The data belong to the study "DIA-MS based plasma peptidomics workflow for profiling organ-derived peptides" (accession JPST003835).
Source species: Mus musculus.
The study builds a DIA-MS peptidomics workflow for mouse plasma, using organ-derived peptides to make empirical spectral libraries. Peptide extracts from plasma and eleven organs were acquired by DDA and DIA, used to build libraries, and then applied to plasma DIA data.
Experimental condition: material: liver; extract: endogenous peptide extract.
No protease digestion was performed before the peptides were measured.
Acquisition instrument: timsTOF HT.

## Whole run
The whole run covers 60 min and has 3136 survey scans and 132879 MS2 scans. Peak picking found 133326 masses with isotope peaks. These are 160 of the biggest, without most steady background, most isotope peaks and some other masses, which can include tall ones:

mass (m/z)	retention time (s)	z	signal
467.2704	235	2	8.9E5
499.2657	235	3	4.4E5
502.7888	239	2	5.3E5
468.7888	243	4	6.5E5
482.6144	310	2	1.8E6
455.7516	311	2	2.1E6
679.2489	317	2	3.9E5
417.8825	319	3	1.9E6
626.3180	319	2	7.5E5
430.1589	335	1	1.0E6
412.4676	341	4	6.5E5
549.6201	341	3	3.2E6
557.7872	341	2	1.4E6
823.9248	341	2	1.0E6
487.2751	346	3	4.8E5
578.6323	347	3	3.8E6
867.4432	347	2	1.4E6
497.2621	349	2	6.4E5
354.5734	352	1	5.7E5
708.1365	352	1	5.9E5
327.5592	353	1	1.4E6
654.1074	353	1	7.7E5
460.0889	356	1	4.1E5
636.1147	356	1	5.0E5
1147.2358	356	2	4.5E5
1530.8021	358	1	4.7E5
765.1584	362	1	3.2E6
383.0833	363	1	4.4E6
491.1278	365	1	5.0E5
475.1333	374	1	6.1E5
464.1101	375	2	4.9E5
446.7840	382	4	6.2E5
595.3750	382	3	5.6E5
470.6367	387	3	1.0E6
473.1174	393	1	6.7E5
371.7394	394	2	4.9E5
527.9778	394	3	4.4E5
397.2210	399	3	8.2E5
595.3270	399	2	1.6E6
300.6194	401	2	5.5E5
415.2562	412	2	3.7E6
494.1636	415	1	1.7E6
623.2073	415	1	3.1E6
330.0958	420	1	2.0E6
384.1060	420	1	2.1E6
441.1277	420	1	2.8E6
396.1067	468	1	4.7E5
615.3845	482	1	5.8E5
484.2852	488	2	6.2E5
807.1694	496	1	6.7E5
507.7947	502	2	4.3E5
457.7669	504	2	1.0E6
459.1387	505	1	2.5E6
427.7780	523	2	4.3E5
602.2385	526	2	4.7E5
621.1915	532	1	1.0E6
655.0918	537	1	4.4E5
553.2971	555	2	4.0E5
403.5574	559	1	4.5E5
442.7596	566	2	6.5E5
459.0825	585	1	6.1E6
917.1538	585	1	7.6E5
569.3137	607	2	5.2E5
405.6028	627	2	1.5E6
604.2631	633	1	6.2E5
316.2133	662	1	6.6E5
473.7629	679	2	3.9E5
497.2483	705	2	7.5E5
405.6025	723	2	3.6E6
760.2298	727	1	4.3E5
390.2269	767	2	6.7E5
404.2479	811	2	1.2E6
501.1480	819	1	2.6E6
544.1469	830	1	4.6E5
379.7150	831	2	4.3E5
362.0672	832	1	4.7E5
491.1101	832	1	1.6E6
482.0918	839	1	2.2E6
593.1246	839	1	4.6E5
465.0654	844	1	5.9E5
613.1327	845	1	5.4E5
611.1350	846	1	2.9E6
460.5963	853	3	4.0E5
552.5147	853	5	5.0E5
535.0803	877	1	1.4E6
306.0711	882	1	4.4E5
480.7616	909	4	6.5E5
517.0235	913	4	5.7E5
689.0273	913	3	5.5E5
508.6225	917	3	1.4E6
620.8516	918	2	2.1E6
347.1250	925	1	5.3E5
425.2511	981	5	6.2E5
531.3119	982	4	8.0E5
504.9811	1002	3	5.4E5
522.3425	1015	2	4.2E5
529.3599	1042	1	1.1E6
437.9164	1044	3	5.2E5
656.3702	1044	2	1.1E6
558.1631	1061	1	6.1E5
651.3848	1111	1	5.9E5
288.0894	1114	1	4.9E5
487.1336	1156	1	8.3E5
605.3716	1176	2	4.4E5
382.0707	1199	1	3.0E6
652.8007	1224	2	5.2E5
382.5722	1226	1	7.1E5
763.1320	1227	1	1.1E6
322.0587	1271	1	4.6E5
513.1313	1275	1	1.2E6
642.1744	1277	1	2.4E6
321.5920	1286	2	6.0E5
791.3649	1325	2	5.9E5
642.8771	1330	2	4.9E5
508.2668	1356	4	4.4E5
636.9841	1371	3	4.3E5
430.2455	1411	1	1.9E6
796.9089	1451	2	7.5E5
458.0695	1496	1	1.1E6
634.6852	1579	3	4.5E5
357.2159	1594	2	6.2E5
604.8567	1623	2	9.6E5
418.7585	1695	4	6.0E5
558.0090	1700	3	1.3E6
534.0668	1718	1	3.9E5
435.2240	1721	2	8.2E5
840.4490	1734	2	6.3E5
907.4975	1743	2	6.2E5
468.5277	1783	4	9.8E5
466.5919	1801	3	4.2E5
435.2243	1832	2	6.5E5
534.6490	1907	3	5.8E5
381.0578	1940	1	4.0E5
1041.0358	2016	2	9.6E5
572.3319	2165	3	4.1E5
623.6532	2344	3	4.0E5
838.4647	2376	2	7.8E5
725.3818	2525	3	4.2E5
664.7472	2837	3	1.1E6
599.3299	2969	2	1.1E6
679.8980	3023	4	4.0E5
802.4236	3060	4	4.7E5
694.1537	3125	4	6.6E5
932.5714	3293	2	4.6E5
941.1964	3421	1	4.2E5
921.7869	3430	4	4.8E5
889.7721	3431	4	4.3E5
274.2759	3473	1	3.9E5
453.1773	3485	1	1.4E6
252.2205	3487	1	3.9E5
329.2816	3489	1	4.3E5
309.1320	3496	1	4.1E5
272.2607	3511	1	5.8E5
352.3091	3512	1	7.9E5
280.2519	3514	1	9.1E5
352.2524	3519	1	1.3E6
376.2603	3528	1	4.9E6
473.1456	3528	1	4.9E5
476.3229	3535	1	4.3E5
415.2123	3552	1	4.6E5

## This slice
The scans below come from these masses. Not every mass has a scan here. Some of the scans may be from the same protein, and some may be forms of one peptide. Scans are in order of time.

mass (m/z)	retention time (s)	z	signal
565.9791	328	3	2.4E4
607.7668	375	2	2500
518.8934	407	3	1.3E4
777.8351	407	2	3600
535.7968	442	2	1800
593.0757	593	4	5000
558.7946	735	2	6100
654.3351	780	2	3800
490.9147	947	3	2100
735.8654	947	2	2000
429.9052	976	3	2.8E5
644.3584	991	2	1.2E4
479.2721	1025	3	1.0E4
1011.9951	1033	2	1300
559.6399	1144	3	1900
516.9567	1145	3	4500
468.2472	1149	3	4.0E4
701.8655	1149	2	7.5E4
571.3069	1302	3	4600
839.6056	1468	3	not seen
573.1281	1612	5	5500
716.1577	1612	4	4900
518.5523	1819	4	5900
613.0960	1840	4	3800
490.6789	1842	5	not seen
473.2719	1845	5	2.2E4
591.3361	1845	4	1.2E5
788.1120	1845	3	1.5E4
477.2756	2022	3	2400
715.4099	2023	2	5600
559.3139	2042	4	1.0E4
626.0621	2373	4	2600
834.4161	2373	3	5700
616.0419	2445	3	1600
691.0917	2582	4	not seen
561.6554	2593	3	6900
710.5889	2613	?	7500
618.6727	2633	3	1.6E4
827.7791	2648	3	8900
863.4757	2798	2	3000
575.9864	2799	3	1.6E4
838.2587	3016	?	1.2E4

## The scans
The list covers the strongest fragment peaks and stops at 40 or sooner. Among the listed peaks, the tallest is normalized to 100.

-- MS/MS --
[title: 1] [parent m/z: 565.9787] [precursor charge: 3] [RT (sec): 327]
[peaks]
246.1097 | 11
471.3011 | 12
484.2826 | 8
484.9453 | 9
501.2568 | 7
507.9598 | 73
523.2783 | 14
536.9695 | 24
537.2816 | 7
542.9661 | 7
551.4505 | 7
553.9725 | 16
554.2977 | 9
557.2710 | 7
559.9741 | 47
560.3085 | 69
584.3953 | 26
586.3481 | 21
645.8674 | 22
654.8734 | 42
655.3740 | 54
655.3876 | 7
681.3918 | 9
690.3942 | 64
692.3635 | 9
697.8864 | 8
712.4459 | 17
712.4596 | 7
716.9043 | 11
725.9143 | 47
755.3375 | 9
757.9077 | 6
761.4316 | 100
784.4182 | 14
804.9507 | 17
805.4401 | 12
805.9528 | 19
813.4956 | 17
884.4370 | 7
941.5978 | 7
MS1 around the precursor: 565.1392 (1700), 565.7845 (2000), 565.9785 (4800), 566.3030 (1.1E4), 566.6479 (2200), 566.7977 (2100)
Best hit: SSAAAHTEKTQIRPAK
Certainty: high
Protein: Glutaryl-CoA dehydrogenase, mitochondrial (Gcdh, Q60759)
Fragment assignments: y14++ at 761.4316, y14+++ at 507.9598, precursor-NH3+++ at 560.3085, y12++ at 690.3942, y11++ isotope at 655.3740, y13++ at 725.9143, precursor-H2O+++ at 559.9741, y11++ at 654.8734, y5 at 584.3953, y15+++ at 536.9695, y11-H2O++ at 645.8674, y10++ at 586.3481, y15++ at 804.9507, y6 at 712.4459, y7 at 813.4956, y4 at 471.3011, b3 at 246.1097, y13-H2O++ at 716.9043, y12-H2O++ at 681.3918, b8 at 755.3375, y8 at 941.5978

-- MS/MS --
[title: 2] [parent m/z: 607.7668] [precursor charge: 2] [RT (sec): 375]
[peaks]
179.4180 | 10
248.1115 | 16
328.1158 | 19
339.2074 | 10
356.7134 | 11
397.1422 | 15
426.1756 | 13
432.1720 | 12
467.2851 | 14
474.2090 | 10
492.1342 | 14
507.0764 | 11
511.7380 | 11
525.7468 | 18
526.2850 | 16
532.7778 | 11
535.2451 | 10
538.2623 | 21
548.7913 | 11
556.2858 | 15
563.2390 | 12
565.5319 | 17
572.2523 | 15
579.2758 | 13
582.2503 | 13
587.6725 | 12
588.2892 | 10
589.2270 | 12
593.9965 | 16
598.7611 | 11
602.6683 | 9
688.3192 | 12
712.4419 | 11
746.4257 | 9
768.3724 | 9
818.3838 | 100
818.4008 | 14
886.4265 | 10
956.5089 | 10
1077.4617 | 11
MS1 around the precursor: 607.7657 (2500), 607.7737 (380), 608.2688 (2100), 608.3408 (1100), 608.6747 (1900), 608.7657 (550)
Best hit: HGSDPGGMETRA
Certainty: fairly high
Protein: Glutaryl-CoA dehydrogenase, mitochondrial (Gcdh, Q60759)
Fragment assignments: y8 at 818.3838, b4 at 397.1422, b11++ at 563.2390, y11 at 1077.4617, precursor-H2O++ at 598.7611

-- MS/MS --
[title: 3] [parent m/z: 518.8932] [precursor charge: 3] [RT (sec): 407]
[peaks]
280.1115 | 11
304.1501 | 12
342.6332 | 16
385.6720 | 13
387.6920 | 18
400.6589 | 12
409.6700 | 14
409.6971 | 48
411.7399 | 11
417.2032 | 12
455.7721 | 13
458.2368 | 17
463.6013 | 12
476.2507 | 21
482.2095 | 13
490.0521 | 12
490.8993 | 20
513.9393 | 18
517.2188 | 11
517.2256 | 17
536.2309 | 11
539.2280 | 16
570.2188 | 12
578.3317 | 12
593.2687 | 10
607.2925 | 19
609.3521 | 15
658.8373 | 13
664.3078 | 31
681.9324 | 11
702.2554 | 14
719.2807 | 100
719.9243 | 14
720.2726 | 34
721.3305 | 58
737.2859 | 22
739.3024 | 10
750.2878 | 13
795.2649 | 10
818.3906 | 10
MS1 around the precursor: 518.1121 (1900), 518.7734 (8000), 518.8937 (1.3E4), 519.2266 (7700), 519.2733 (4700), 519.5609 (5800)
Best hit: EPNHGSDPGGMETRA
Certainty: fairly high
Protein: Glutaryl-CoA dehydrogenase, mitochondrial (Gcdh, Q60759)
Fragment assignments: b7-H2O at 719.2807, y7 at 721.3305, y8++ at 409.6971, b7-NH3 at 720.2726, y6 at 664.3078, b7 at 737.2859, y4 at 476.2507, y5 at 607.2925, y4-H2O at 458.2368, y11++ at 539.2280, y5++ at 304.1501, b5-H2O at 517.2188, y8 at 818.3906

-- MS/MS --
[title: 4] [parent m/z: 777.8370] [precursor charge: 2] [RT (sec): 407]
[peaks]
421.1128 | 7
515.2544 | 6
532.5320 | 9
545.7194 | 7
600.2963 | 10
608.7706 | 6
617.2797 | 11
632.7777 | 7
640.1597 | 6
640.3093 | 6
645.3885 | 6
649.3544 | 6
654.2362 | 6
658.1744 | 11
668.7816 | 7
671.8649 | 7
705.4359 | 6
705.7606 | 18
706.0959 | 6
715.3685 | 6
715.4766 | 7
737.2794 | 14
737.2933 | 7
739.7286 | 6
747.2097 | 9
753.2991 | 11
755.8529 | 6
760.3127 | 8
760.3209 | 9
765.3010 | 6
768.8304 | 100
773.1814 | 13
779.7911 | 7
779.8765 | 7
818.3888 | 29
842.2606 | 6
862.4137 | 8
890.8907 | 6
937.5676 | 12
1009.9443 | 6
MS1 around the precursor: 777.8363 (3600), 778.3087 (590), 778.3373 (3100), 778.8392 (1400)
Best hit: EPNHGSDPGGMETRA
Certainty: low
Protein: Glutaryl-CoA dehydrogenase, mitochondrial (Gcdh, Q60759), if the peptide is right
Fragment assignments: precursor-H2O++ at 768.8304, y8 at 818.3888, b7 at 737.2794

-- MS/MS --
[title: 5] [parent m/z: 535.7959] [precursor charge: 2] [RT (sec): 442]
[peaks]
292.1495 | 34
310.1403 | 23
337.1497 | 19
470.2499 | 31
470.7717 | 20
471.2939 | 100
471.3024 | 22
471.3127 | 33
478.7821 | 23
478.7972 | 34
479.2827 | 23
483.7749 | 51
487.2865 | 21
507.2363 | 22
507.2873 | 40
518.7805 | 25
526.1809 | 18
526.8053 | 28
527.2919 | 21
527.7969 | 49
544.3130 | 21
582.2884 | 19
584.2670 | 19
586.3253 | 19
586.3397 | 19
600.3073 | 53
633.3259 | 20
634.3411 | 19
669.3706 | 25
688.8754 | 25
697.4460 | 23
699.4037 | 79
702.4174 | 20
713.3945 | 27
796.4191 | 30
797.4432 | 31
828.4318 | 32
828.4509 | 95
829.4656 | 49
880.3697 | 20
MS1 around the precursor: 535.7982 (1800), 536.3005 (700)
Best hit: NKELDPVQK
Certainty: high
Protein: ATP synthase peripheral stalk subunit F6, mitochondrial (Atp5pf, P97450)
Fragment assignments: y4 at 471.2939, y7 at 828.4509, y6 at 699.4037, b5 at 600.3073, b7 at 796.4191, y8++ isotope at 479.2827, y8++ at 478.7821, precursor-NH3++ at 527.2919, y5 at 586.3253, b5-H2O at 582.2884

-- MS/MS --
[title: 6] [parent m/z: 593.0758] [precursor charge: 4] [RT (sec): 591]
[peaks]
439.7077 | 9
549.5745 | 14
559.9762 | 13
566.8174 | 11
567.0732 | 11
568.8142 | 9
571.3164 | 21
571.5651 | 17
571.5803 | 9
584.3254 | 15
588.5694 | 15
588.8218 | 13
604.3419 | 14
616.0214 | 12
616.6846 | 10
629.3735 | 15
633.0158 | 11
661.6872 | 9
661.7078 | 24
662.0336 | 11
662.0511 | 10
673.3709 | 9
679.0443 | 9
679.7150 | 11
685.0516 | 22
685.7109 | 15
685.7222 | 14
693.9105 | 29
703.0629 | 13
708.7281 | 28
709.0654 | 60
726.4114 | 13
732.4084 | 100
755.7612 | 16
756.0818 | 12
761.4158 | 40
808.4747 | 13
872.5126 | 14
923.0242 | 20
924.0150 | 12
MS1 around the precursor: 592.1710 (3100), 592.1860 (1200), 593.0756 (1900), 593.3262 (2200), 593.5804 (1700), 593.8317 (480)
Relative to scan 1, this peptide measures about 673.36 Da heavier. Shifted by that mass, divided by the ion's charge: that scan's y10++ to 923.0242 (y16++ here), y14+++ to 732.4084 (y20+++ here), y15+++ to 761.4158 (y21+++ here).
Best hit: SSAAAHTEKTQIRPAKSSRPVF
Certainty: fairly high
Protein: Glutaryl-CoA dehydrogenase, mitochondrial (Gcdh, Q60759)
Fragment assignments: y20+++ at 732.4084, y19+++ isotope at 709.0654, y21+++ at 761.4158, y19+++ at 708.7281, y18+++ at 685.0516, y21++++ at 571.3164, y16++ at 923.0242, y21++++ isotope at 571.5651, y11++ at 629.3735, precursor-H2O++++ at 588.5694, y15++ at 872.5126, b16+++ at 559.9762, precursor-NH3++++ at 588.8218

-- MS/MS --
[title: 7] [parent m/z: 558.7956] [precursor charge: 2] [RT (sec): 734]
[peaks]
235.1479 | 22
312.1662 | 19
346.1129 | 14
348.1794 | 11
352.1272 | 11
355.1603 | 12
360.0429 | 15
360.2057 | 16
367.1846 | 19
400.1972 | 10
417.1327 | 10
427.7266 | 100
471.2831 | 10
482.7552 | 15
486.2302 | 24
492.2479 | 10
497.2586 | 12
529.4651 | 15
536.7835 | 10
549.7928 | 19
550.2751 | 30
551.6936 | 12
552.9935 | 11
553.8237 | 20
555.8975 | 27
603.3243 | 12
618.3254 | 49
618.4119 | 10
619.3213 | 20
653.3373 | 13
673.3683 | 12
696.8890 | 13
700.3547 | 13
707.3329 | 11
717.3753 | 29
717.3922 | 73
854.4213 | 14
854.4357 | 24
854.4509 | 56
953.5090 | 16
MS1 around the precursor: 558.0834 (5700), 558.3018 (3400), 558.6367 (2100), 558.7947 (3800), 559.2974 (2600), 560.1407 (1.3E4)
Best hit: YVHVNRDTL
Certainty: high
Protein: Bifunctional polynucleotide phosphatase/kinase (Pnkp, Q9JLV6)
Fragment assignments: y7++ at 427.7266, y6 at 717.3922, y7 at 854.4509, y5 at 618.3254, precursor-NH3++ at 550.2751, a2 at 235.1479, precursor-H2O++ at 549.7928, y8 at 953.5090, y6-NH3 at 700.3547, y3 at 348.1794, b3 at 400.1972

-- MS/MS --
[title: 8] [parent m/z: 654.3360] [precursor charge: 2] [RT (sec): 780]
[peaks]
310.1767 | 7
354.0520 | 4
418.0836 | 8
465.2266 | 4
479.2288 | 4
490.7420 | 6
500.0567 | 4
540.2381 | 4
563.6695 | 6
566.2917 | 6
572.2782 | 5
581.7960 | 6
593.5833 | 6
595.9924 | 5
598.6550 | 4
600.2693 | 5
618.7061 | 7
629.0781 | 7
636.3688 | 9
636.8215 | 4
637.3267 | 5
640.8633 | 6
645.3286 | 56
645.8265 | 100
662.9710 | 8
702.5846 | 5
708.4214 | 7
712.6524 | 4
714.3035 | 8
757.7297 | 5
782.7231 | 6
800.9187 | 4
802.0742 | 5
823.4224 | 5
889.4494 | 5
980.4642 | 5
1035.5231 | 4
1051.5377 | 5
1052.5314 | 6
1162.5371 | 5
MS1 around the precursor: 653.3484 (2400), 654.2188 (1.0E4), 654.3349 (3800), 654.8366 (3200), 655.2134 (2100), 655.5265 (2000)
Best hit: QQDLDRELYK
Certainty: fairly high
Protein: ATP synthase peripheral stalk subunit F6, mitochondrial (Atp5pf, P97450)
Fragment assignments: precursor-NH3++ at 645.8265, precursor-H2O++ at 645.3286, y2 at 310.1767, b8-H2O++ at 490.7420, y9-NH3++ at 581.7960, y6 at 823.4224, y8 at 1051.5377, b5 at 600.2693, b8-H2O at 980.4642, b9-H2O++ at 572.2782

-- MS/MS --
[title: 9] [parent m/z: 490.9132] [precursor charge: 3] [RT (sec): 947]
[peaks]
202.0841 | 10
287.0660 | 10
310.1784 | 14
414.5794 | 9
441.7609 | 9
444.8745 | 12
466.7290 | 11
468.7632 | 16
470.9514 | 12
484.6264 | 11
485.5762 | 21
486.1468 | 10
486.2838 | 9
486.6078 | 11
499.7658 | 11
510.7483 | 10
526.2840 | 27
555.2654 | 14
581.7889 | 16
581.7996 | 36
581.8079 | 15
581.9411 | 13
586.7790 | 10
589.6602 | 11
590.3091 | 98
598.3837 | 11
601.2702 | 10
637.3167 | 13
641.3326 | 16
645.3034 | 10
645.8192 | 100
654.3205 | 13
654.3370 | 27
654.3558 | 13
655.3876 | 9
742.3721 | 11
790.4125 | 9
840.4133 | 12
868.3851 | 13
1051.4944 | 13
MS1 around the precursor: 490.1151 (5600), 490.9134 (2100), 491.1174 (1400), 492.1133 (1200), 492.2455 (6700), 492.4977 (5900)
Best hit: YQQDLDRELYK
Certainty: high
Protein: ATP synthase peripheral stalk subunit F6, mitochondrial (Atp5pf, P97450)
Fragment assignments: y10-NH3++ at 645.8192, y9++ at 590.3091, y8++ at 526.2840, y10++ at 654.3370, y9-NH3++ at 581.7889, y7++ at 468.7632, y2 at 310.1784

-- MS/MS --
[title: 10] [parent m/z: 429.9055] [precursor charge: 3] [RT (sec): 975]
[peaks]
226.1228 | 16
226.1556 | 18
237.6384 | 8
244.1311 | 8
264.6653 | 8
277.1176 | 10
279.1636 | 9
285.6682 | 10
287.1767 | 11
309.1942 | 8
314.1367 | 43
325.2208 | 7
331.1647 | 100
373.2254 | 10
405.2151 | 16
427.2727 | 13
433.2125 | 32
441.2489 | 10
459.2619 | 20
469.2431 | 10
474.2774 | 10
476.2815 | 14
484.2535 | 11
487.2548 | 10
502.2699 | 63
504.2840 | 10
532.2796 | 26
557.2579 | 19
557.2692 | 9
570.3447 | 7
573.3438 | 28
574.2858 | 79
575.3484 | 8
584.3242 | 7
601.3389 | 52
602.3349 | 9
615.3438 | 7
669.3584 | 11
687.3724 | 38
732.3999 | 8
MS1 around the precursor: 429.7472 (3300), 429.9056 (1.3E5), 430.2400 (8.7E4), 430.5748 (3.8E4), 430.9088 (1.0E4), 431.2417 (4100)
Best hit: PKFEVIDKPQS
Certainty: high
Protein: ATP synthase peripheral stalk subunit F6, mitochondrial (Atp5pf, P97450)
Fragment assignments: y3 at 331.1647, y5 at 574.2858, b4 at 502.2699, b5 at 601.3389, y3-NH3 at 314.1367, y6 at 687.3724, a5 at 573.3438, y4 at 459.2619, y5-NH3 at 557.2579, b2 at 226.1556, internal-KFE at 405.2151, y6-H2O at 669.3584, b4-H2O at 484.2535, y4-H2O at 441.2489, b3 at 373.2254, a4 at 474.2774, internal-DKPQ at 469.2431, internal-KFEV at 504.2840, internal-DK at 244.1311

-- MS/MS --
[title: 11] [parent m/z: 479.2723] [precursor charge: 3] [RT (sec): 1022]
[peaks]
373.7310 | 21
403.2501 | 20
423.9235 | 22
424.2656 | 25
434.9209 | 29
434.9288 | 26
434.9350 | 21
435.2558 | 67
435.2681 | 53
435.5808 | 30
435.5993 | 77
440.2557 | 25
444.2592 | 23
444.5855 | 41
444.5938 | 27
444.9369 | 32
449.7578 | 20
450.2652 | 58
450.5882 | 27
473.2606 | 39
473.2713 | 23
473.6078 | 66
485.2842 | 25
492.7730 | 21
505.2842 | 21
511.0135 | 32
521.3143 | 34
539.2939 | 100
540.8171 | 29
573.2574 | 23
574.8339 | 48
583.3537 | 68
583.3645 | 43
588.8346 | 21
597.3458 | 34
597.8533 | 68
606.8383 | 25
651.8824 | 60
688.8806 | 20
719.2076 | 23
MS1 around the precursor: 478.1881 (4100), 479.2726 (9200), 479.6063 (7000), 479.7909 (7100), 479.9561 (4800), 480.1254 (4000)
Best hit: RGPLDKWRALHS
Certainty: fairly high
Protein: Large ribosomal subunit protein uL16 (Rpl10, Q6ZWV3) (or a close relative)
Fragment assignments: b5 at 539.2939, precursor-H2O+++ at 473.2606, b10++ at 597.3458, y7-H2O++ at 440.2557, b4 at 424.2656, b8++ at 505.2842, b10-NH3++ at 588.8346

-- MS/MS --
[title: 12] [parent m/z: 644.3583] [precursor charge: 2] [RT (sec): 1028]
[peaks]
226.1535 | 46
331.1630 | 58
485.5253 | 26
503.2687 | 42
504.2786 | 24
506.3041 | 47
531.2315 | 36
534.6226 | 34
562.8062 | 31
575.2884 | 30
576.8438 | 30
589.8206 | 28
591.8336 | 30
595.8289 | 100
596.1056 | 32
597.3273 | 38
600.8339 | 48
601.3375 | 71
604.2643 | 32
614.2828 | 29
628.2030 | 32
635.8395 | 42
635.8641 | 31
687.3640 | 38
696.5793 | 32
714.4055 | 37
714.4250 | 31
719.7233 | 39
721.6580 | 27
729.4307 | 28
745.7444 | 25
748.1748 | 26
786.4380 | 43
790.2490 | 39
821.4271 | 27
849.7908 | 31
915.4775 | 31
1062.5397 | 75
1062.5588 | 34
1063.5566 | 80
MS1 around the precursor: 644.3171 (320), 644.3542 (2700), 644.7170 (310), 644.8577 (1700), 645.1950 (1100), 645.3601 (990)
Same neutral mass as scan 10, at another charge. Recurring here: scan 10's b2, b5, y3 and y6.
Best hit: PKFEVIDKPQS
Certainty: fairly high
Protein: ATP synthase peripheral stalk subunit F6, mitochondrial (Atp5pf, P97450)
Fragment assignments: y10++ at 595.8289, y9 at 1062.5397, b5 at 601.3375, y3 at 331.1630, b2 at 226.1535, y7 at 786.4380, precursor-NH3++ at 635.8395, y6 at 687.3640, y8 at 915.4775, b6 at 714.4250, b10++ at 591.8336

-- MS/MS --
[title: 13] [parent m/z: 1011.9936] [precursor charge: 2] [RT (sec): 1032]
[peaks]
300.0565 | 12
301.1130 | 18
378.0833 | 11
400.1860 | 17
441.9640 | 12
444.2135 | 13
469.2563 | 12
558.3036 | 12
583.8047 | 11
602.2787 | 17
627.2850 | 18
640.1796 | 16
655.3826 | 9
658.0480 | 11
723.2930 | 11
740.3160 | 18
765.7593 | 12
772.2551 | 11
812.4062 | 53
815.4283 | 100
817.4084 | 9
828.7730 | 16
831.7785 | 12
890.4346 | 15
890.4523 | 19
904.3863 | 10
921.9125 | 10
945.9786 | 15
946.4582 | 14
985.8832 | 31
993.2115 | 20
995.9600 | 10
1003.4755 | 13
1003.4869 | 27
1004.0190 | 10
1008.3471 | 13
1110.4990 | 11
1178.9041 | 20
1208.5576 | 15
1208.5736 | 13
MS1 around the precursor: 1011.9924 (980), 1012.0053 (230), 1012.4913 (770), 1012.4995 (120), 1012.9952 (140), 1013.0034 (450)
Best hit: NEGVPENPSNAVPEKTQVN
Certainty: fairly high
Protein: Small ribosomal subunit protein uS15m (Mrps15, Q9DC71)
Fragment assignments: y7 at 815.4283, y15++ at 812.4062, y17++ at 890.4523, b3 at 301.1130, b7 at 740.3160, b4 at 400.1860, b12 at 1208.5576, b18++ at 945.9786, y18-NH3++ at 946.4582, precursor-NH3++ at 1003.4755, y4-NH3 at 444.2135, b7-NH3 at 723.2930

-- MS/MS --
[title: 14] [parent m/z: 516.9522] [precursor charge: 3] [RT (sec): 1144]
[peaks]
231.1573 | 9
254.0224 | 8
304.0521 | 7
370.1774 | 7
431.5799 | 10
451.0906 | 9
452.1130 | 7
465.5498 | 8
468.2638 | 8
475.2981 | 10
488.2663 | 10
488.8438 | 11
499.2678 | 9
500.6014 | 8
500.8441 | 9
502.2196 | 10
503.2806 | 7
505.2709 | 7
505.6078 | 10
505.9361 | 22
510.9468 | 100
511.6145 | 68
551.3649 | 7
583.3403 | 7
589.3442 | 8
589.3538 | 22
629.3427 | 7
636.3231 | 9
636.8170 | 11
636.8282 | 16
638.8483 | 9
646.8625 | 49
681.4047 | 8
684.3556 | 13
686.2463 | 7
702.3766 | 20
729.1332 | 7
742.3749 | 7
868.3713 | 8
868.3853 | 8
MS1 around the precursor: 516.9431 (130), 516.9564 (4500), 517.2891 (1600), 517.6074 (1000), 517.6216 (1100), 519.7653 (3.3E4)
Best hit: QQDLDRELYKLK
Certainty: fairly high
Protein: ATP synthase peripheral stalk subunit F6, mitochondrial (Atp5pf, P97450)
Fragment assignments: precursor-H2O+++ at 510.9468, y10++ at 646.8625, y9++ at 589.3538, y11-NH3++ at 702.3766, b10-NH3++ at 636.8170, y7++ at 475.2981, y10+++ at 431.5799, b10-H2O++ at 636.3231, b7-NH3 at 868.3853, b6-NH3++ at 370.1774, y4 at 551.3649

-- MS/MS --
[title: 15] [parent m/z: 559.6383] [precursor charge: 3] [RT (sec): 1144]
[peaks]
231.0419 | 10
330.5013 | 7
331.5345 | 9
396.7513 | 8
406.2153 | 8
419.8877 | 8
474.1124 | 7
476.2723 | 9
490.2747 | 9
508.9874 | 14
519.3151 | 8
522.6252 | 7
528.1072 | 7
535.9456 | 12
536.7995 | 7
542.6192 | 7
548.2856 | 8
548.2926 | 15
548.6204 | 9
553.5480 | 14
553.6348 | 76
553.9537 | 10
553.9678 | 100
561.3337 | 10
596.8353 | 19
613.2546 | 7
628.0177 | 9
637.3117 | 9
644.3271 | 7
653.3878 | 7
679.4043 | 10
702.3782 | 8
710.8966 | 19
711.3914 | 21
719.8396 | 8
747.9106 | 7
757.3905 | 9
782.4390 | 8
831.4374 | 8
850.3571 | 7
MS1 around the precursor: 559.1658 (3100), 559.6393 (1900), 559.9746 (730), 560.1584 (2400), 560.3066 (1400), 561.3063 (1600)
Best hit: QQDLDRELYKLKQ
Certainty: fairly high
Protein: ATP synthase peripheral stalk subunit F6, mitochondrial (Atp5pf, P97450)
Fragment assignments: precursor-NH3+++ at 553.9678, precursor-H2O+++ at 553.6348, y9++ at 596.8353, y11++ at 710.8966, y5 at 679.4043, b12-NH3++ at 757.3905, y6++ at 396.7513, y11-NH3++ at 702.3782, y10++ at 653.3878

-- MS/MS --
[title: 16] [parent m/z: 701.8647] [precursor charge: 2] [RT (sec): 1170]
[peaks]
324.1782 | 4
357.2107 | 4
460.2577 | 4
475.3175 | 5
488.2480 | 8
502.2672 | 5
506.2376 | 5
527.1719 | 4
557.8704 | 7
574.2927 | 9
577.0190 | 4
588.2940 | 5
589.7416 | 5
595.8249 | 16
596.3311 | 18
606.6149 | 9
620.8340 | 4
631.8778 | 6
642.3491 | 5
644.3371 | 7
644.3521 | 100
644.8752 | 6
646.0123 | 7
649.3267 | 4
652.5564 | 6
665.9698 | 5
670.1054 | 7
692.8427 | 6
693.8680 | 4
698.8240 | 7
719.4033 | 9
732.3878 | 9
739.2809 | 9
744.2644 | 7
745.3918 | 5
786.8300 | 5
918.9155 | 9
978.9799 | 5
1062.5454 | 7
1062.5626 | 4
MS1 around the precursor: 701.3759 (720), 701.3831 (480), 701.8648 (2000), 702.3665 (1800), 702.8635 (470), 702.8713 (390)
Best hit: DPKFEVIDKPQS
Certainty: fairly high
Protein: ATP synthase peripheral stalk subunit F6, mitochondrial (Atp5pf, P97450)
Fragment assignments: y11++ at 644.3521, y10++ isotope at 596.3311, y10++ at 595.8249, b4 at 488.2480, y9 at 1062.5454, internal-PKFE at 502.2672, a4 at 460.2577, internal-IDK at 357.2107

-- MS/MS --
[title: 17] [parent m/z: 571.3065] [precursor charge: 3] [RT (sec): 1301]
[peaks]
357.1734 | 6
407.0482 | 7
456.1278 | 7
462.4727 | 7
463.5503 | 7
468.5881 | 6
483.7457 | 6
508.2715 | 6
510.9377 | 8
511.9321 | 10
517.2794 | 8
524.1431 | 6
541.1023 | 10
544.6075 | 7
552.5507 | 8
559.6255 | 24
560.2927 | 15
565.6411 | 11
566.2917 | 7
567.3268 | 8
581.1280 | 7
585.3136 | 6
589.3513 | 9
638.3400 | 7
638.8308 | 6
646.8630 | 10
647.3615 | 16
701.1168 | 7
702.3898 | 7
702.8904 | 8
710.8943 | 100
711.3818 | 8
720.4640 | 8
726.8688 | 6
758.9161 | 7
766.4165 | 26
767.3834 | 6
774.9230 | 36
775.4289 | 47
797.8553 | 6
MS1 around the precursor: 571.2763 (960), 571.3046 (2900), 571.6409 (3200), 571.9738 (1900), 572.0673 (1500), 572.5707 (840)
Relative to scan 9, this peptide measures about 241.18 Da heavier. Moved by the same mass, divided by the ion's charge: that scan's y7++ to 589.3513 (y9++ here), y8++ to 646.8630 (y10++ here), y9++ to 710.8943 (y11++ here), y10++ to 774.9230 (y12++ here).
Best hit: YQQDLDRELYKLK
Certainty: fairly high
Protein: ATP synthase peripheral stalk subunit F6, mitochondrial (Atp5pf, P97450)
Fragment assignments: y11++ at 710.8943, y12++ isotope at 775.4289, y12++ at 774.9230, y12-NH3++ at 766.4165, y10++ isotope at 647.3615, y10++ at 646.8630, y9++ at 589.3513

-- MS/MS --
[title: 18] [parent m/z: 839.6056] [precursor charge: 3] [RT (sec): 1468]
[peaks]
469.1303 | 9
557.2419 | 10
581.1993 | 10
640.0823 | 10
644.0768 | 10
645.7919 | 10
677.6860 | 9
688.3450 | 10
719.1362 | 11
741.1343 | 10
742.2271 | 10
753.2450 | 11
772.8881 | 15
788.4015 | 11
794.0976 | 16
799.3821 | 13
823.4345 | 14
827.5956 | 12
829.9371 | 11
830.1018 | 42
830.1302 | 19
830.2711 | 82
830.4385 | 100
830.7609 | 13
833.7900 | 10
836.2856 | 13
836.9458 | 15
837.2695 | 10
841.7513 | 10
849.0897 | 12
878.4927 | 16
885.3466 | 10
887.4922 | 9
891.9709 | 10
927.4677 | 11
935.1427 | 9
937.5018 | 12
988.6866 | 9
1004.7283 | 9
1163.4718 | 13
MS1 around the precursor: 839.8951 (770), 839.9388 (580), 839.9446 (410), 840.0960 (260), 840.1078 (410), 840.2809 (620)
Best hit: no peptide assigned

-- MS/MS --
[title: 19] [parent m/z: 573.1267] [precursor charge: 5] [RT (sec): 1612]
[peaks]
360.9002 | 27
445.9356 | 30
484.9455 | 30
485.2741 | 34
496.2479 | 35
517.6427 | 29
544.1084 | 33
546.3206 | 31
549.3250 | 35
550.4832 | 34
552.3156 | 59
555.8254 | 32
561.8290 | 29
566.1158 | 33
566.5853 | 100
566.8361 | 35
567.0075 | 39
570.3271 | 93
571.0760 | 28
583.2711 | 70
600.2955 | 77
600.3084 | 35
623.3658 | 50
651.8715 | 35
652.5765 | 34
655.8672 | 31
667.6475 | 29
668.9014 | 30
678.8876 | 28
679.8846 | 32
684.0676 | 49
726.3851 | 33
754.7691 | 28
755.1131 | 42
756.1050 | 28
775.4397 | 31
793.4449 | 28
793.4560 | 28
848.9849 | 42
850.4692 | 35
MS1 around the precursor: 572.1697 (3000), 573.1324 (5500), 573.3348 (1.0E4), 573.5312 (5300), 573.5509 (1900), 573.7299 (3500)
Best hit: NKELDPVQKLFVDKIREYKSKRQ
Certainty: fairly high
Protein: ATP synthase peripheral stalk subunit F6, mitochondrial (Atp5pf, P97450)
Fragment assignments: b5 at 600.2955, b5-NH3 at 583.2711, b14+++ at 552.3156, y13++ at 848.9849, b4 at 485.2741, y12++ at 775.4397, y10+++ at 445.9356, y18+++ at 754.7691

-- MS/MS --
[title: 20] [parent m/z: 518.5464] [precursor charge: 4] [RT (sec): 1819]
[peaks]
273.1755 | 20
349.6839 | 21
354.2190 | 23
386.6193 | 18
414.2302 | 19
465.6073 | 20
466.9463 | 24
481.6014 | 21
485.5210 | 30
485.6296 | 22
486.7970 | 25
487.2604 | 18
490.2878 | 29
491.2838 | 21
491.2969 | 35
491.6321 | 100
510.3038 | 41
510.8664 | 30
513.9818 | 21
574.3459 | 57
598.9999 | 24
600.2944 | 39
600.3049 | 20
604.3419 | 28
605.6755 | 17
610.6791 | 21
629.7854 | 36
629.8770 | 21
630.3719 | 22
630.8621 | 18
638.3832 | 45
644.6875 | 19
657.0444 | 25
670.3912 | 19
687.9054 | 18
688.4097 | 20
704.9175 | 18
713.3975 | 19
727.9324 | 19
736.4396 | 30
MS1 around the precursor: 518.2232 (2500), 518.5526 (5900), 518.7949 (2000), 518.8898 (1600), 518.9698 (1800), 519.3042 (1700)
Best hit: NKELDPVQKLFVDKIRE
Certainty: fairly high
Protein: ATP synthase peripheral stalk subunit F6, mitochondrial (Atp5pf, P97450)
Fragment assignments: y9++ at 574.3459, y10++ at 638.3832, y8++ at 510.3038, b5 at 600.2944, y12+++ at 491.2969, y12++ at 736.4396, y10-NH3++ at 629.8770, y4++ at 273.1755, y11++ isotope at 688.4097, y12-NH3++ at 727.9324, y11++ at 687.9054

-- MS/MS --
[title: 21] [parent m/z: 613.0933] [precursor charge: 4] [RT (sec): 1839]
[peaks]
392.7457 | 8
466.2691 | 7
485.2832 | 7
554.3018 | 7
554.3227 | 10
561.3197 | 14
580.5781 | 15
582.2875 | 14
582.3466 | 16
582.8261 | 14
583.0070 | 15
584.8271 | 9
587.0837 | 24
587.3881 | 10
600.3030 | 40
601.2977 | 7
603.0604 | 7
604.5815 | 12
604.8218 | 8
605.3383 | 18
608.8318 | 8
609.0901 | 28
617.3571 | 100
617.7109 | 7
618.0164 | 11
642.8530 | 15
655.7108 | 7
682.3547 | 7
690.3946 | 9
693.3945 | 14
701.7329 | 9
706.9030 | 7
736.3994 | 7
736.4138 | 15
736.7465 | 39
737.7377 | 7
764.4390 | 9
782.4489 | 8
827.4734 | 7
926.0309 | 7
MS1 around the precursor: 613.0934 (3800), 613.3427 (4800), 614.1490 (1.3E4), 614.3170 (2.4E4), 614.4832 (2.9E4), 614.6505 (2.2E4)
Relative to scan 20, the neutral mass is about 378.19 Da heavier. Recurring here: that scan's b5. Shifted by that mass, divided by the ion's charge: that scan's y10++ to 827.4734 (y13++ here), y12+++ to 617.3571 (y15+++ here).
Best hit: NKELDPVQKLFVDKIREYKS
Certainty: fairly high
Protein: ATP synthase peripheral stalk subunit F6, mitochondrial (Atp5pf, P97450)
Fragment assignments: y15+++ at 617.3571, b5 at 600.3030, y18+++ isotope at 736.7465, y18+++ at 736.4138, y10++ at 642.8530, y17+++ at 693.3945, b5-H2O at 582.2875, y11-H2O++ at 690.3946, precursor-NH3++++ at 608.8318, y13++ at 827.4734, y5 at 682.3547, y16+++ at 655.7108

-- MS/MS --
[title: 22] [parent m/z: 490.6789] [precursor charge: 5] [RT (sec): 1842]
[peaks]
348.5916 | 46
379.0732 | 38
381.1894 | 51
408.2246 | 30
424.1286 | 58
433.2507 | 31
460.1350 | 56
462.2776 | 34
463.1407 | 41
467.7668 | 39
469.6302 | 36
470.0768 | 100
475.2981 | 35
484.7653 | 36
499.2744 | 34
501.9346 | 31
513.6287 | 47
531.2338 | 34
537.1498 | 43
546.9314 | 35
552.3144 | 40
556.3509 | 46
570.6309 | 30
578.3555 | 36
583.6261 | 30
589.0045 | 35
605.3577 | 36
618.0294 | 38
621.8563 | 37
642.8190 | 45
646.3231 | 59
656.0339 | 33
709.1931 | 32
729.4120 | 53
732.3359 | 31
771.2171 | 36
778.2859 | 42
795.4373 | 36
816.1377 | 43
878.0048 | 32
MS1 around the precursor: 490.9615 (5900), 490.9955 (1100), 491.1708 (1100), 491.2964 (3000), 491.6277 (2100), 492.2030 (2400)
Best hit: NKELDPVQKLFVDKIREYKS
Certainty: low
Protein: ATP synthase peripheral stalk subunit F6, mitochondrial (Atp5pf, P97450), if the peptide is right
Fragment assignments: b14+++ at 552.3144, y6 at 795.4373, y7++ at 462.2776

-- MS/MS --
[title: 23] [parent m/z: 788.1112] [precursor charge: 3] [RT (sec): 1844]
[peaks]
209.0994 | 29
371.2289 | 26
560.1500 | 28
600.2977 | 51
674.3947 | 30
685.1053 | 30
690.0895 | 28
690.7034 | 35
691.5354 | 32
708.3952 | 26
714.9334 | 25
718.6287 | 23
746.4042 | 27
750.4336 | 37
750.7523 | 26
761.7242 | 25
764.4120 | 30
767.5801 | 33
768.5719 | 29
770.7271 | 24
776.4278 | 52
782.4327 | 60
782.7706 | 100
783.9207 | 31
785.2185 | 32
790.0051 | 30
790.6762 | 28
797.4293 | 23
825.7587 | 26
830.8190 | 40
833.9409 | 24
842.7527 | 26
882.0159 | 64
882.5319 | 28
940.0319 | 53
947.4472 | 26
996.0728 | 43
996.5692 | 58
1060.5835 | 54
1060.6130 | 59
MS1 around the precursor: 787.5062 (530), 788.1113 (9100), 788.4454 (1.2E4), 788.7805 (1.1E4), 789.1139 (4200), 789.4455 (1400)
Best hit: NKELDPVQKLFVDKIREYK
Certainty: low
Protein: ATP synthase peripheral stalk subunit F6, mitochondrial (Atp5pf, P97450), if the peptide is right
Fragment assignments: precursor-NH3+++ isotope at 782.7706, y14++ at 882.0159, precursor-NH3+++ at 782.4327, y16++ isotope at 996.5692, y17++ at 1060.5835, b5 at 600.2977, y16++ at 996.0728, internal-KEL at 371.2289, y5 at 708.3952

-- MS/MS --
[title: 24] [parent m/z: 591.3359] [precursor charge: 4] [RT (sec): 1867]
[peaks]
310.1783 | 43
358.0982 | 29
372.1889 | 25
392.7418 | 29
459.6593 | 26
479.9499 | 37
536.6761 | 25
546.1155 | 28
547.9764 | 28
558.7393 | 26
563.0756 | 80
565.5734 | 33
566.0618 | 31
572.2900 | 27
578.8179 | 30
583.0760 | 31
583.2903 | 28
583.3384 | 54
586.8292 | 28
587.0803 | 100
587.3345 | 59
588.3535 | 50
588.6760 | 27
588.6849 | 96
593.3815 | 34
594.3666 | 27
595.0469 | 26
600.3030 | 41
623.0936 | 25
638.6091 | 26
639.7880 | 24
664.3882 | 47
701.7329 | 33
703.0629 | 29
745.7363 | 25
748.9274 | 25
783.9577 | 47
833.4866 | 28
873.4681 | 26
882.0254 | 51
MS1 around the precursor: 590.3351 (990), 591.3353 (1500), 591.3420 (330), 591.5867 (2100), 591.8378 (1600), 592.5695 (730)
Compared with scan 21, this peptide measures about 87.03 Da lighter. Recurring here: scan 21's b5. Moved by the same mass, divided by the ion's charge: that scan's y13++ to 783.9577 (y12++ here), y15+++ to 588.3535 (y14+++ here), y17+++ to 664.3882 (y16+++ here).
Best hit: NKELDPVQKLFVDKIREYK
Certainty: fairly high
Protein: ATP synthase peripheral stalk subunit F6, mitochondrial (Atp5pf, P97450)
Fragment assignments: precursor-NH3++++ at 587.0803, y14+++ isotope at 588.6849, precursor-NH3++++ isotope at 587.3345, b10++ at 583.3384, y14++ at 882.0254, y14+++ at 588.3535, y12++ at 783.9577, y16+++ at 664.3882, y2 at 310.1783, b5 at 600.3030, y13++ at 833.4866, precursor-H2O++++ at 586.8292, b3 at 372.1889

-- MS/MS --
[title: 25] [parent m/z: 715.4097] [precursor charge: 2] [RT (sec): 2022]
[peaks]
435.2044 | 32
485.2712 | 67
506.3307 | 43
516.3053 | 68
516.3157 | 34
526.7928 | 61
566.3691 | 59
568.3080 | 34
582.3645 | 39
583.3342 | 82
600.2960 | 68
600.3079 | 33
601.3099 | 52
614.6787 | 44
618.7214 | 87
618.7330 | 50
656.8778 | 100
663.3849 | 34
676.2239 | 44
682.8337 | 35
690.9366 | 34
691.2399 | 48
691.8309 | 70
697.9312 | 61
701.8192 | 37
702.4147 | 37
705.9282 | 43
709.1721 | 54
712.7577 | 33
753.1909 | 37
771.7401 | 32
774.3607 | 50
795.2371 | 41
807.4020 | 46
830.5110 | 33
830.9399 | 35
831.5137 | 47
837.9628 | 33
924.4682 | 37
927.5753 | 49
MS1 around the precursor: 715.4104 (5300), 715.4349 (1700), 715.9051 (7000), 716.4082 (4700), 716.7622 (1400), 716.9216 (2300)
Best hit: NKELDPVQKLFV
Certainty: high
Protein: ATP synthase peripheral stalk subunit F6, mitochondrial (Atp5pf, P97450)
Fragment assignments: b11++ at 656.8778, b10++ at 583.3342, b5 at 600.2960, b4 at 485.2712, b9++ at 526.7928, internal-PVQKL at 566.3691, y4 at 506.3307, b8 at 924.4682, y7 at 830.5110

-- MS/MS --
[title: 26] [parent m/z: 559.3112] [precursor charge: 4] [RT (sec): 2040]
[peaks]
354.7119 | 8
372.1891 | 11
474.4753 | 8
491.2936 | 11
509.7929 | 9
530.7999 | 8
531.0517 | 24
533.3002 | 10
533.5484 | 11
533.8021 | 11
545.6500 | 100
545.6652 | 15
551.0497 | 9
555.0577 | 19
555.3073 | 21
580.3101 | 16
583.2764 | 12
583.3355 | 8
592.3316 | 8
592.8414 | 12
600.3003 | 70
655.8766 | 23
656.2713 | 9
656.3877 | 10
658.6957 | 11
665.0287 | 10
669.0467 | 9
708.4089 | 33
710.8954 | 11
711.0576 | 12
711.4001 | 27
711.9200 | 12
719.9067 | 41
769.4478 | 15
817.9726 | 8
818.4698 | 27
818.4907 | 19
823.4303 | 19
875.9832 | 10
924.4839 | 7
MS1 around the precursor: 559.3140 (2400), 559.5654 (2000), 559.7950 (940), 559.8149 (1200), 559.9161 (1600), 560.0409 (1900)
Relative to scan 24, the neutral mass is about 128.10 Da lighter. Recurring here: scan 24's b3, b5 and b10++. Moved by the same mass, divided by the ion's charge: scan 24's y12++ to 719.9067 (y11++ here), y13++ to 769.4478 (y12++ here), y14++ to 817.9726 (y13++ here), y14+++ to 545.6500 (y13+++ here).
Best hit: NKELDPVQKLFVDKIREY
Certainty: high
Protein: ATP synthase peripheral stalk subunit F6, mitochondrial (Atp5pf, P97450)
Fragment assignments: y13+++ at 545.6500, b5 at 600.3003, y11++ at 719.9067, y5 at 708.4089, y11-NH3++ at 711.4001, y10++ at 655.8766, precursor-NH3++++ isotope at 555.3073, precursor-NH3++++ at 555.0577, y6 at 823.4303, y4 at 580.3101, y12++ at 769.4478, b5-NH3 at 583.2764, y11-H2O++ at 710.8954, b3 at 372.1891, b15-NH3++ at 875.9832, b10++ at 583.3355, y17++++ at 530.7999, y13++ at 817.9726, y5++ at 354.7119, b8 at 924.4839

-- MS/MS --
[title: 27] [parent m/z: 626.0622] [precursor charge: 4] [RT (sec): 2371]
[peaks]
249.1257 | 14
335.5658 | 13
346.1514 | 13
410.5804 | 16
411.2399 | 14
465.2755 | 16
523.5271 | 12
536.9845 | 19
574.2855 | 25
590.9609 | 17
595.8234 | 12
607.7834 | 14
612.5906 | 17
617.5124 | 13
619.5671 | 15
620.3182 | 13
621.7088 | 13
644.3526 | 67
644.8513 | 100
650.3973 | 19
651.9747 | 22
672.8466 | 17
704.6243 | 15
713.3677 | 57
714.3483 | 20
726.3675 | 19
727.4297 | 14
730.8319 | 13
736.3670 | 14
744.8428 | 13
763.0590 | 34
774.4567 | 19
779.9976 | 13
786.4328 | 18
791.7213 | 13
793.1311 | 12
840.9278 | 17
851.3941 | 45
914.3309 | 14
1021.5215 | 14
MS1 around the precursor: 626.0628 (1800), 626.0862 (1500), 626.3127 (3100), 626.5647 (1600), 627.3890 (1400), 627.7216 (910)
Best hit: DTFPTFKFDDPKFEVIDKPQS
Certainty: fairly high
Protein: ATP synthase peripheral stalk subunit F6, mitochondrial (Atp5pf, P97450)
Fragment assignments: y11++ isotope at 644.8513, y11++ at 644.3526, y18+++ at 713.3677, y5 at 574.2855, y7 at 786.4328, internal-PTFKFD at 736.3670, b10++ at 607.7834, y10++ at 595.8234

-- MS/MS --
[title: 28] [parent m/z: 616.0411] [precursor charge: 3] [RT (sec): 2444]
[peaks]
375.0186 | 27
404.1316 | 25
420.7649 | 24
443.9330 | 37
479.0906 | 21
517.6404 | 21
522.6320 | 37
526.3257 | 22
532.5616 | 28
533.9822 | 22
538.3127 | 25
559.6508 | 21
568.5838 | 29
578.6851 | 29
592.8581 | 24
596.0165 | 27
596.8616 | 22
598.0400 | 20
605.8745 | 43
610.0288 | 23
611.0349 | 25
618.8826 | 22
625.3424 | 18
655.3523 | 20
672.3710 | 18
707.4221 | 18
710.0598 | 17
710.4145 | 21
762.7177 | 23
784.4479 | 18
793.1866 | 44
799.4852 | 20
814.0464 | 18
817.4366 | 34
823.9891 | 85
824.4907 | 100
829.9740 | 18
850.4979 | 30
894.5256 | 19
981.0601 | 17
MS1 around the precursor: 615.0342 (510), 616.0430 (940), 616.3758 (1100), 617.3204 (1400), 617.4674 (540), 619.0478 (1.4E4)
Best hit: AKNINLRLFLFQIQK
Certainty: fairly high
Protein: Zinc finger TRAF-type-containing protein 1 (Zftraf1, P0DW87)
Fragment assignments: y13++ isotope at 824.4907, y13++ at 823.9891, b14++ at 850.4979, precursor-H2O+++ at 610.0288, y9++ at 596.8616, y11++ at 710.4145

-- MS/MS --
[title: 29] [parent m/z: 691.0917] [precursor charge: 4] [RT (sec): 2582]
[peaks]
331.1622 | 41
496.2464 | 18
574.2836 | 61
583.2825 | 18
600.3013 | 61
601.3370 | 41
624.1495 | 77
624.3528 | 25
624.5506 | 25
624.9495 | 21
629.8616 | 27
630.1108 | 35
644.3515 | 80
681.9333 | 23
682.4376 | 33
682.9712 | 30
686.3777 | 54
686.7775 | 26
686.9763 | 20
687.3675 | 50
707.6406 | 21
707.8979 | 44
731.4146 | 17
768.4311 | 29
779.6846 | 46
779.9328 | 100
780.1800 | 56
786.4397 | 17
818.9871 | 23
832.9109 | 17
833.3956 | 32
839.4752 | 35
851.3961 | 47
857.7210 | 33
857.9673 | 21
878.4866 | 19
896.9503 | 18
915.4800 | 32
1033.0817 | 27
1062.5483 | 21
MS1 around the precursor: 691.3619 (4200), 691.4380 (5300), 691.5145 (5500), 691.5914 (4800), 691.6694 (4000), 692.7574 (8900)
Relative to scan 27, this peptide measures about 260.12 Da heavier. The peaks in common include scan 27's y5, y7 and y11++.
Best hit: EMDTFPTFKFDDPKFEVIDKPQS
Certainty: fairly high
Protein: ATP synthase peripheral stalk subunit F6, mitochondrial (Atp5pf, P97450)
Fragment assignments: y11++ at 644.3515, y5 at 574.2836, y6 at 687.3675, y3 at 331.1622, internal-PKFEV at 601.3370, y8 at 915.4800, y7-H2O at 768.4311, y9 at 1062.5483, y7 at 786.4397, y14++ at 832.9109

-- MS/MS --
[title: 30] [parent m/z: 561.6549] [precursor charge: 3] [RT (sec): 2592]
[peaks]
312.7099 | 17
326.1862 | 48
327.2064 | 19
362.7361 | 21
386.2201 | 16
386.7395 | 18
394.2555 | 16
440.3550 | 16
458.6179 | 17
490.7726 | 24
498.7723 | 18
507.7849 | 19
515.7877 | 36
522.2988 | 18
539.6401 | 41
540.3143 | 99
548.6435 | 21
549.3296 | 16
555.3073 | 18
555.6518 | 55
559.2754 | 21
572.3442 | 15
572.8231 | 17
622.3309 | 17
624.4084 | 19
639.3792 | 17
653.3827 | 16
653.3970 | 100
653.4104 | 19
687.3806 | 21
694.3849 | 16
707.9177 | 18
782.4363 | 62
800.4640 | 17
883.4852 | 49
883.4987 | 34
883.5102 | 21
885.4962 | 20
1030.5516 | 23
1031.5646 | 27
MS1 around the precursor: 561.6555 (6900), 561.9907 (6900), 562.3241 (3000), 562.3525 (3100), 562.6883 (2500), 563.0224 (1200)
Best hit: KKLADMLTEITLGLH
Certainty: fairly high
Protein: Glutaryl-CoA dehydrogenase, mitochondrial (Gcdh, Q60759)
Fragment assignments: y6 at 653.3970, y5 at 540.3143, y7 at 782.4363, precursor-H2O+++ at 555.6518, y8 at 883.4852, y3 at 326.1862, b9++ at 515.7877, b9 at 1030.5516, b6 at 687.3806, b8-H2O at 883.5102, y6++ at 327.2064, y5-H2O at 522.2988, y10-H2O++ at 555.3073, b7 at 800.4640

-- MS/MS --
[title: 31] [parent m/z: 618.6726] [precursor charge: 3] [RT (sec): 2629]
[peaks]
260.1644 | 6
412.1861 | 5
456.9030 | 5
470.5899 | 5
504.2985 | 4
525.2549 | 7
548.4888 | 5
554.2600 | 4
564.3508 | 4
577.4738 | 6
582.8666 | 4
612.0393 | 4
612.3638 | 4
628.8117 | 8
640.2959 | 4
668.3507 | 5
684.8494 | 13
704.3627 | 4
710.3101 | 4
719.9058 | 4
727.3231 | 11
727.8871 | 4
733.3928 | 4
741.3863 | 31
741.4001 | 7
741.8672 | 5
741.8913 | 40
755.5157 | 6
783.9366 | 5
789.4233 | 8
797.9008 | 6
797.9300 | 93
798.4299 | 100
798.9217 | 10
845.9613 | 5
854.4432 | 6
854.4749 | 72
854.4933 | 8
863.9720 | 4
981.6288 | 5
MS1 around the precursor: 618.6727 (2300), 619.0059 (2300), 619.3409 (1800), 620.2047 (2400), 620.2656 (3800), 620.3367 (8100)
Best hit: AGWTHSSPAGFRLLLLQ
Certainty: high
Protein: Acyl-coenzyme A diphosphatase NUDT19 (Nudt19, P11930)
Fragment assignments: b15++ isotope at 798.4299, b15++ at 797.9300, b16++ at 854.4749, b14++ isotope at 741.8913, b14++ at 741.3863, b13++ at 684.8494, b7 at 727.3231, b15-NH3++ at 789.4233, y2 at 260.1644, y6 at 755.5157, b16-NH3++ at 845.9613, b6 at 640.2959, y13++ at 719.9058, y10++ at 564.3508

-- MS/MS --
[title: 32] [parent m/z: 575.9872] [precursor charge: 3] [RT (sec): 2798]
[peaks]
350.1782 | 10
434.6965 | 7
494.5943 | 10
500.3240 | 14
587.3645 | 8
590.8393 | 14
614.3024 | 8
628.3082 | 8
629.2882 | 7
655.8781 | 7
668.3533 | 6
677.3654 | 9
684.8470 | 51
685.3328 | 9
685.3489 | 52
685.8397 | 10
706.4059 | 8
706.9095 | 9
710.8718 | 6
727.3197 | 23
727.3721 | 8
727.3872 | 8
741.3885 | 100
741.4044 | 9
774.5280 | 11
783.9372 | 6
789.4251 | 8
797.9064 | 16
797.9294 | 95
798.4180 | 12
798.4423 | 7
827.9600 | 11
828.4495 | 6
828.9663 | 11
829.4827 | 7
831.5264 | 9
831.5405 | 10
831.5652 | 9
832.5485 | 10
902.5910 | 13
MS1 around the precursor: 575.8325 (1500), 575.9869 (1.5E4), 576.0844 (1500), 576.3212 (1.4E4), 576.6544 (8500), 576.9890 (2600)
Against scan 31, the neutral mass is about 128.06 Da lighter. Recurring here: that scan's b7, b13++, b14++ and b15++. Shifted by that mass, divided by the ion's charge: scan 31's y10++ to 500.3240 (y9++ here), y13++ to 655.8781 (y12++ here).
Best hit: AGWTHSSPAGFRLLLL
Certainty: high
Protein: Acyl-coenzyme A diphosphatase NUDT19 (Nudt19, P11930)
Fragment assignments: b14++ at 741.3885, b15++ at 797.9294, b13++ isotope at 685.3489, b13++ at 684.8470, b7 at 727.3197, y9++ at 500.3240, y8 at 902.5910, y6 at 774.5280, y15++ at 827.9600, y7 isotope at 832.5485, y7 at 831.5405, y13++ isotope at 706.9095, y13++ at 706.4059, b12++ at 628.3082, b15-NH3++ at 789.4251, y11++ at 587.3645, y12++ at 655.8781

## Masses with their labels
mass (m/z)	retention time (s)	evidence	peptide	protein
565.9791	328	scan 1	SSAAAHTEKTQIRPAK	Gcdh
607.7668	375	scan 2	HGSDPGGMETRA	Gcdh
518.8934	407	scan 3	EPNHGSDPGGMETRA	Gcdh
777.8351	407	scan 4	EPNHGSDPGGMETRA (uncertain)	Gcdh, if the peptide is right
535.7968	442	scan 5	NKELDPVQK	Atp5pf
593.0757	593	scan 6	SSAAAHTEKTQIRPAKSSRPVF	Gcdh
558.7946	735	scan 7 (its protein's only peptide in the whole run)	YVHVNRDTL	Pnkp (rests on one peptide)
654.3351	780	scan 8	QQDLDRELYK	Atp5pf
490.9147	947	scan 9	YQQDLDRELYK	Atp5pf
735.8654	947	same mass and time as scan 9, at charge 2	YQQDLDRELYK	Atp5pf
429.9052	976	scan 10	PKFEVIDKPQS	Atp5pf
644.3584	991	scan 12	PKFEVIDKPQS	Atp5pf
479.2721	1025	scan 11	RGPLDKWRALHS	Rpl10 (or a close relative)
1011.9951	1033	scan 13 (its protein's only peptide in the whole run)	NEGVPENPSNAVPEKTQVN	Mrps15 (rests on one peptide)
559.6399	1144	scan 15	QQDLDRELYKLKQ	Atp5pf
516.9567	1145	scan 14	QQDLDRELYKLK	Atp5pf
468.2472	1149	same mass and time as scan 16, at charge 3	DPKFEVIDKPQS	Atp5pf
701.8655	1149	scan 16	DPKFEVIDKPQS	Atp5pf
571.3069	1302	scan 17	YQQDLDRELYKLK	Atp5pf
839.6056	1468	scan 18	unlabelled	-
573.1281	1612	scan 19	NKELDPVQKLFVDKIREYKSKRQ	Atp5pf
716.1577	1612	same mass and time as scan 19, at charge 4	NKELDPVQKLFVDKIREYKSKRQ	Atp5pf
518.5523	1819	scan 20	NKELDPVQKLFVDKIRE	Atp5pf
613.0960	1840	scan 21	NKELDPVQKLFVDKIREYKS	Atp5pf
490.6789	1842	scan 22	NKELDPVQKLFVDKIREYKS (uncertain)	Atp5pf, if the peptide is right
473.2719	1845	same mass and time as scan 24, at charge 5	NKELDPVQKLFVDKIREYK	Atp5pf
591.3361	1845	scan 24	NKELDPVQKLFVDKIREYK	Atp5pf
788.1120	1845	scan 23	NKELDPVQKLFVDKIREYK (uncertain)	Atp5pf, if the peptide is right
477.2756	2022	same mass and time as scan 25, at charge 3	NKELDPVQKLFV	Atp5pf
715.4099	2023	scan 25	NKELDPVQKLFV	Atp5pf
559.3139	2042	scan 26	NKELDPVQKLFVDKIREY	Atp5pf
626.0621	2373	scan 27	DTFPTFKFDDPKFEVIDKPQS	Atp5pf
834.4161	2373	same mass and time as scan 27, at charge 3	DTFPTFKFDDPKFEVIDKPQS	Atp5pf
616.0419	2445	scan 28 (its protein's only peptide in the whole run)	AKNINLRLFLFQIQK	Zftraf1 (rests on one peptide)
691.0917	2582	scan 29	EMDTFPTFKFDDPKFEVIDKPQS	Atp5pf
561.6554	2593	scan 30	KKLADMLTEITLGLH	Gcdh
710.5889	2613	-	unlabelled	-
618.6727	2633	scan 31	AGWTHSSPAGFRLLLLQ	Nudt19
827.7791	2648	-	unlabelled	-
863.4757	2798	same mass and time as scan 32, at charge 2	AGWTHSSPAGFRLLLL	Nudt19
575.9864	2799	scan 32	AGWTHSSPAGFRLLLL	Nudt19
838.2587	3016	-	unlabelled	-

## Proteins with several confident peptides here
- Scans 1, 2, 3, 6 and 30: 5 peptides of Glutaryl-CoA dehydrogenase, mitochondrial (Gcdh, Q60759). These scans cover residues 27-48, 181-195 and 334-348 of its 438 residues. Scan 4 may belong here too.
- Scans 5, 8, 9, 10, 12, 14, 15, 16, 17, 19, 20, 21, 24, 25, 26, 27 and 29: 16 peptides of ATP synthase peripheral stalk subunit F6, mitochondrial (Atp5pf, P97450). These scans cover residues 33-55, 67-80 and 86-108 of its 108 residues. Scans 22 and 23 may belong here too.
- Scans 31 and 32: 2 peptides of Acyl-coenzyme A diphosphatase NUDT19 (Nudt19, P11930). These scans cover residues 17-33 of its 357 residues.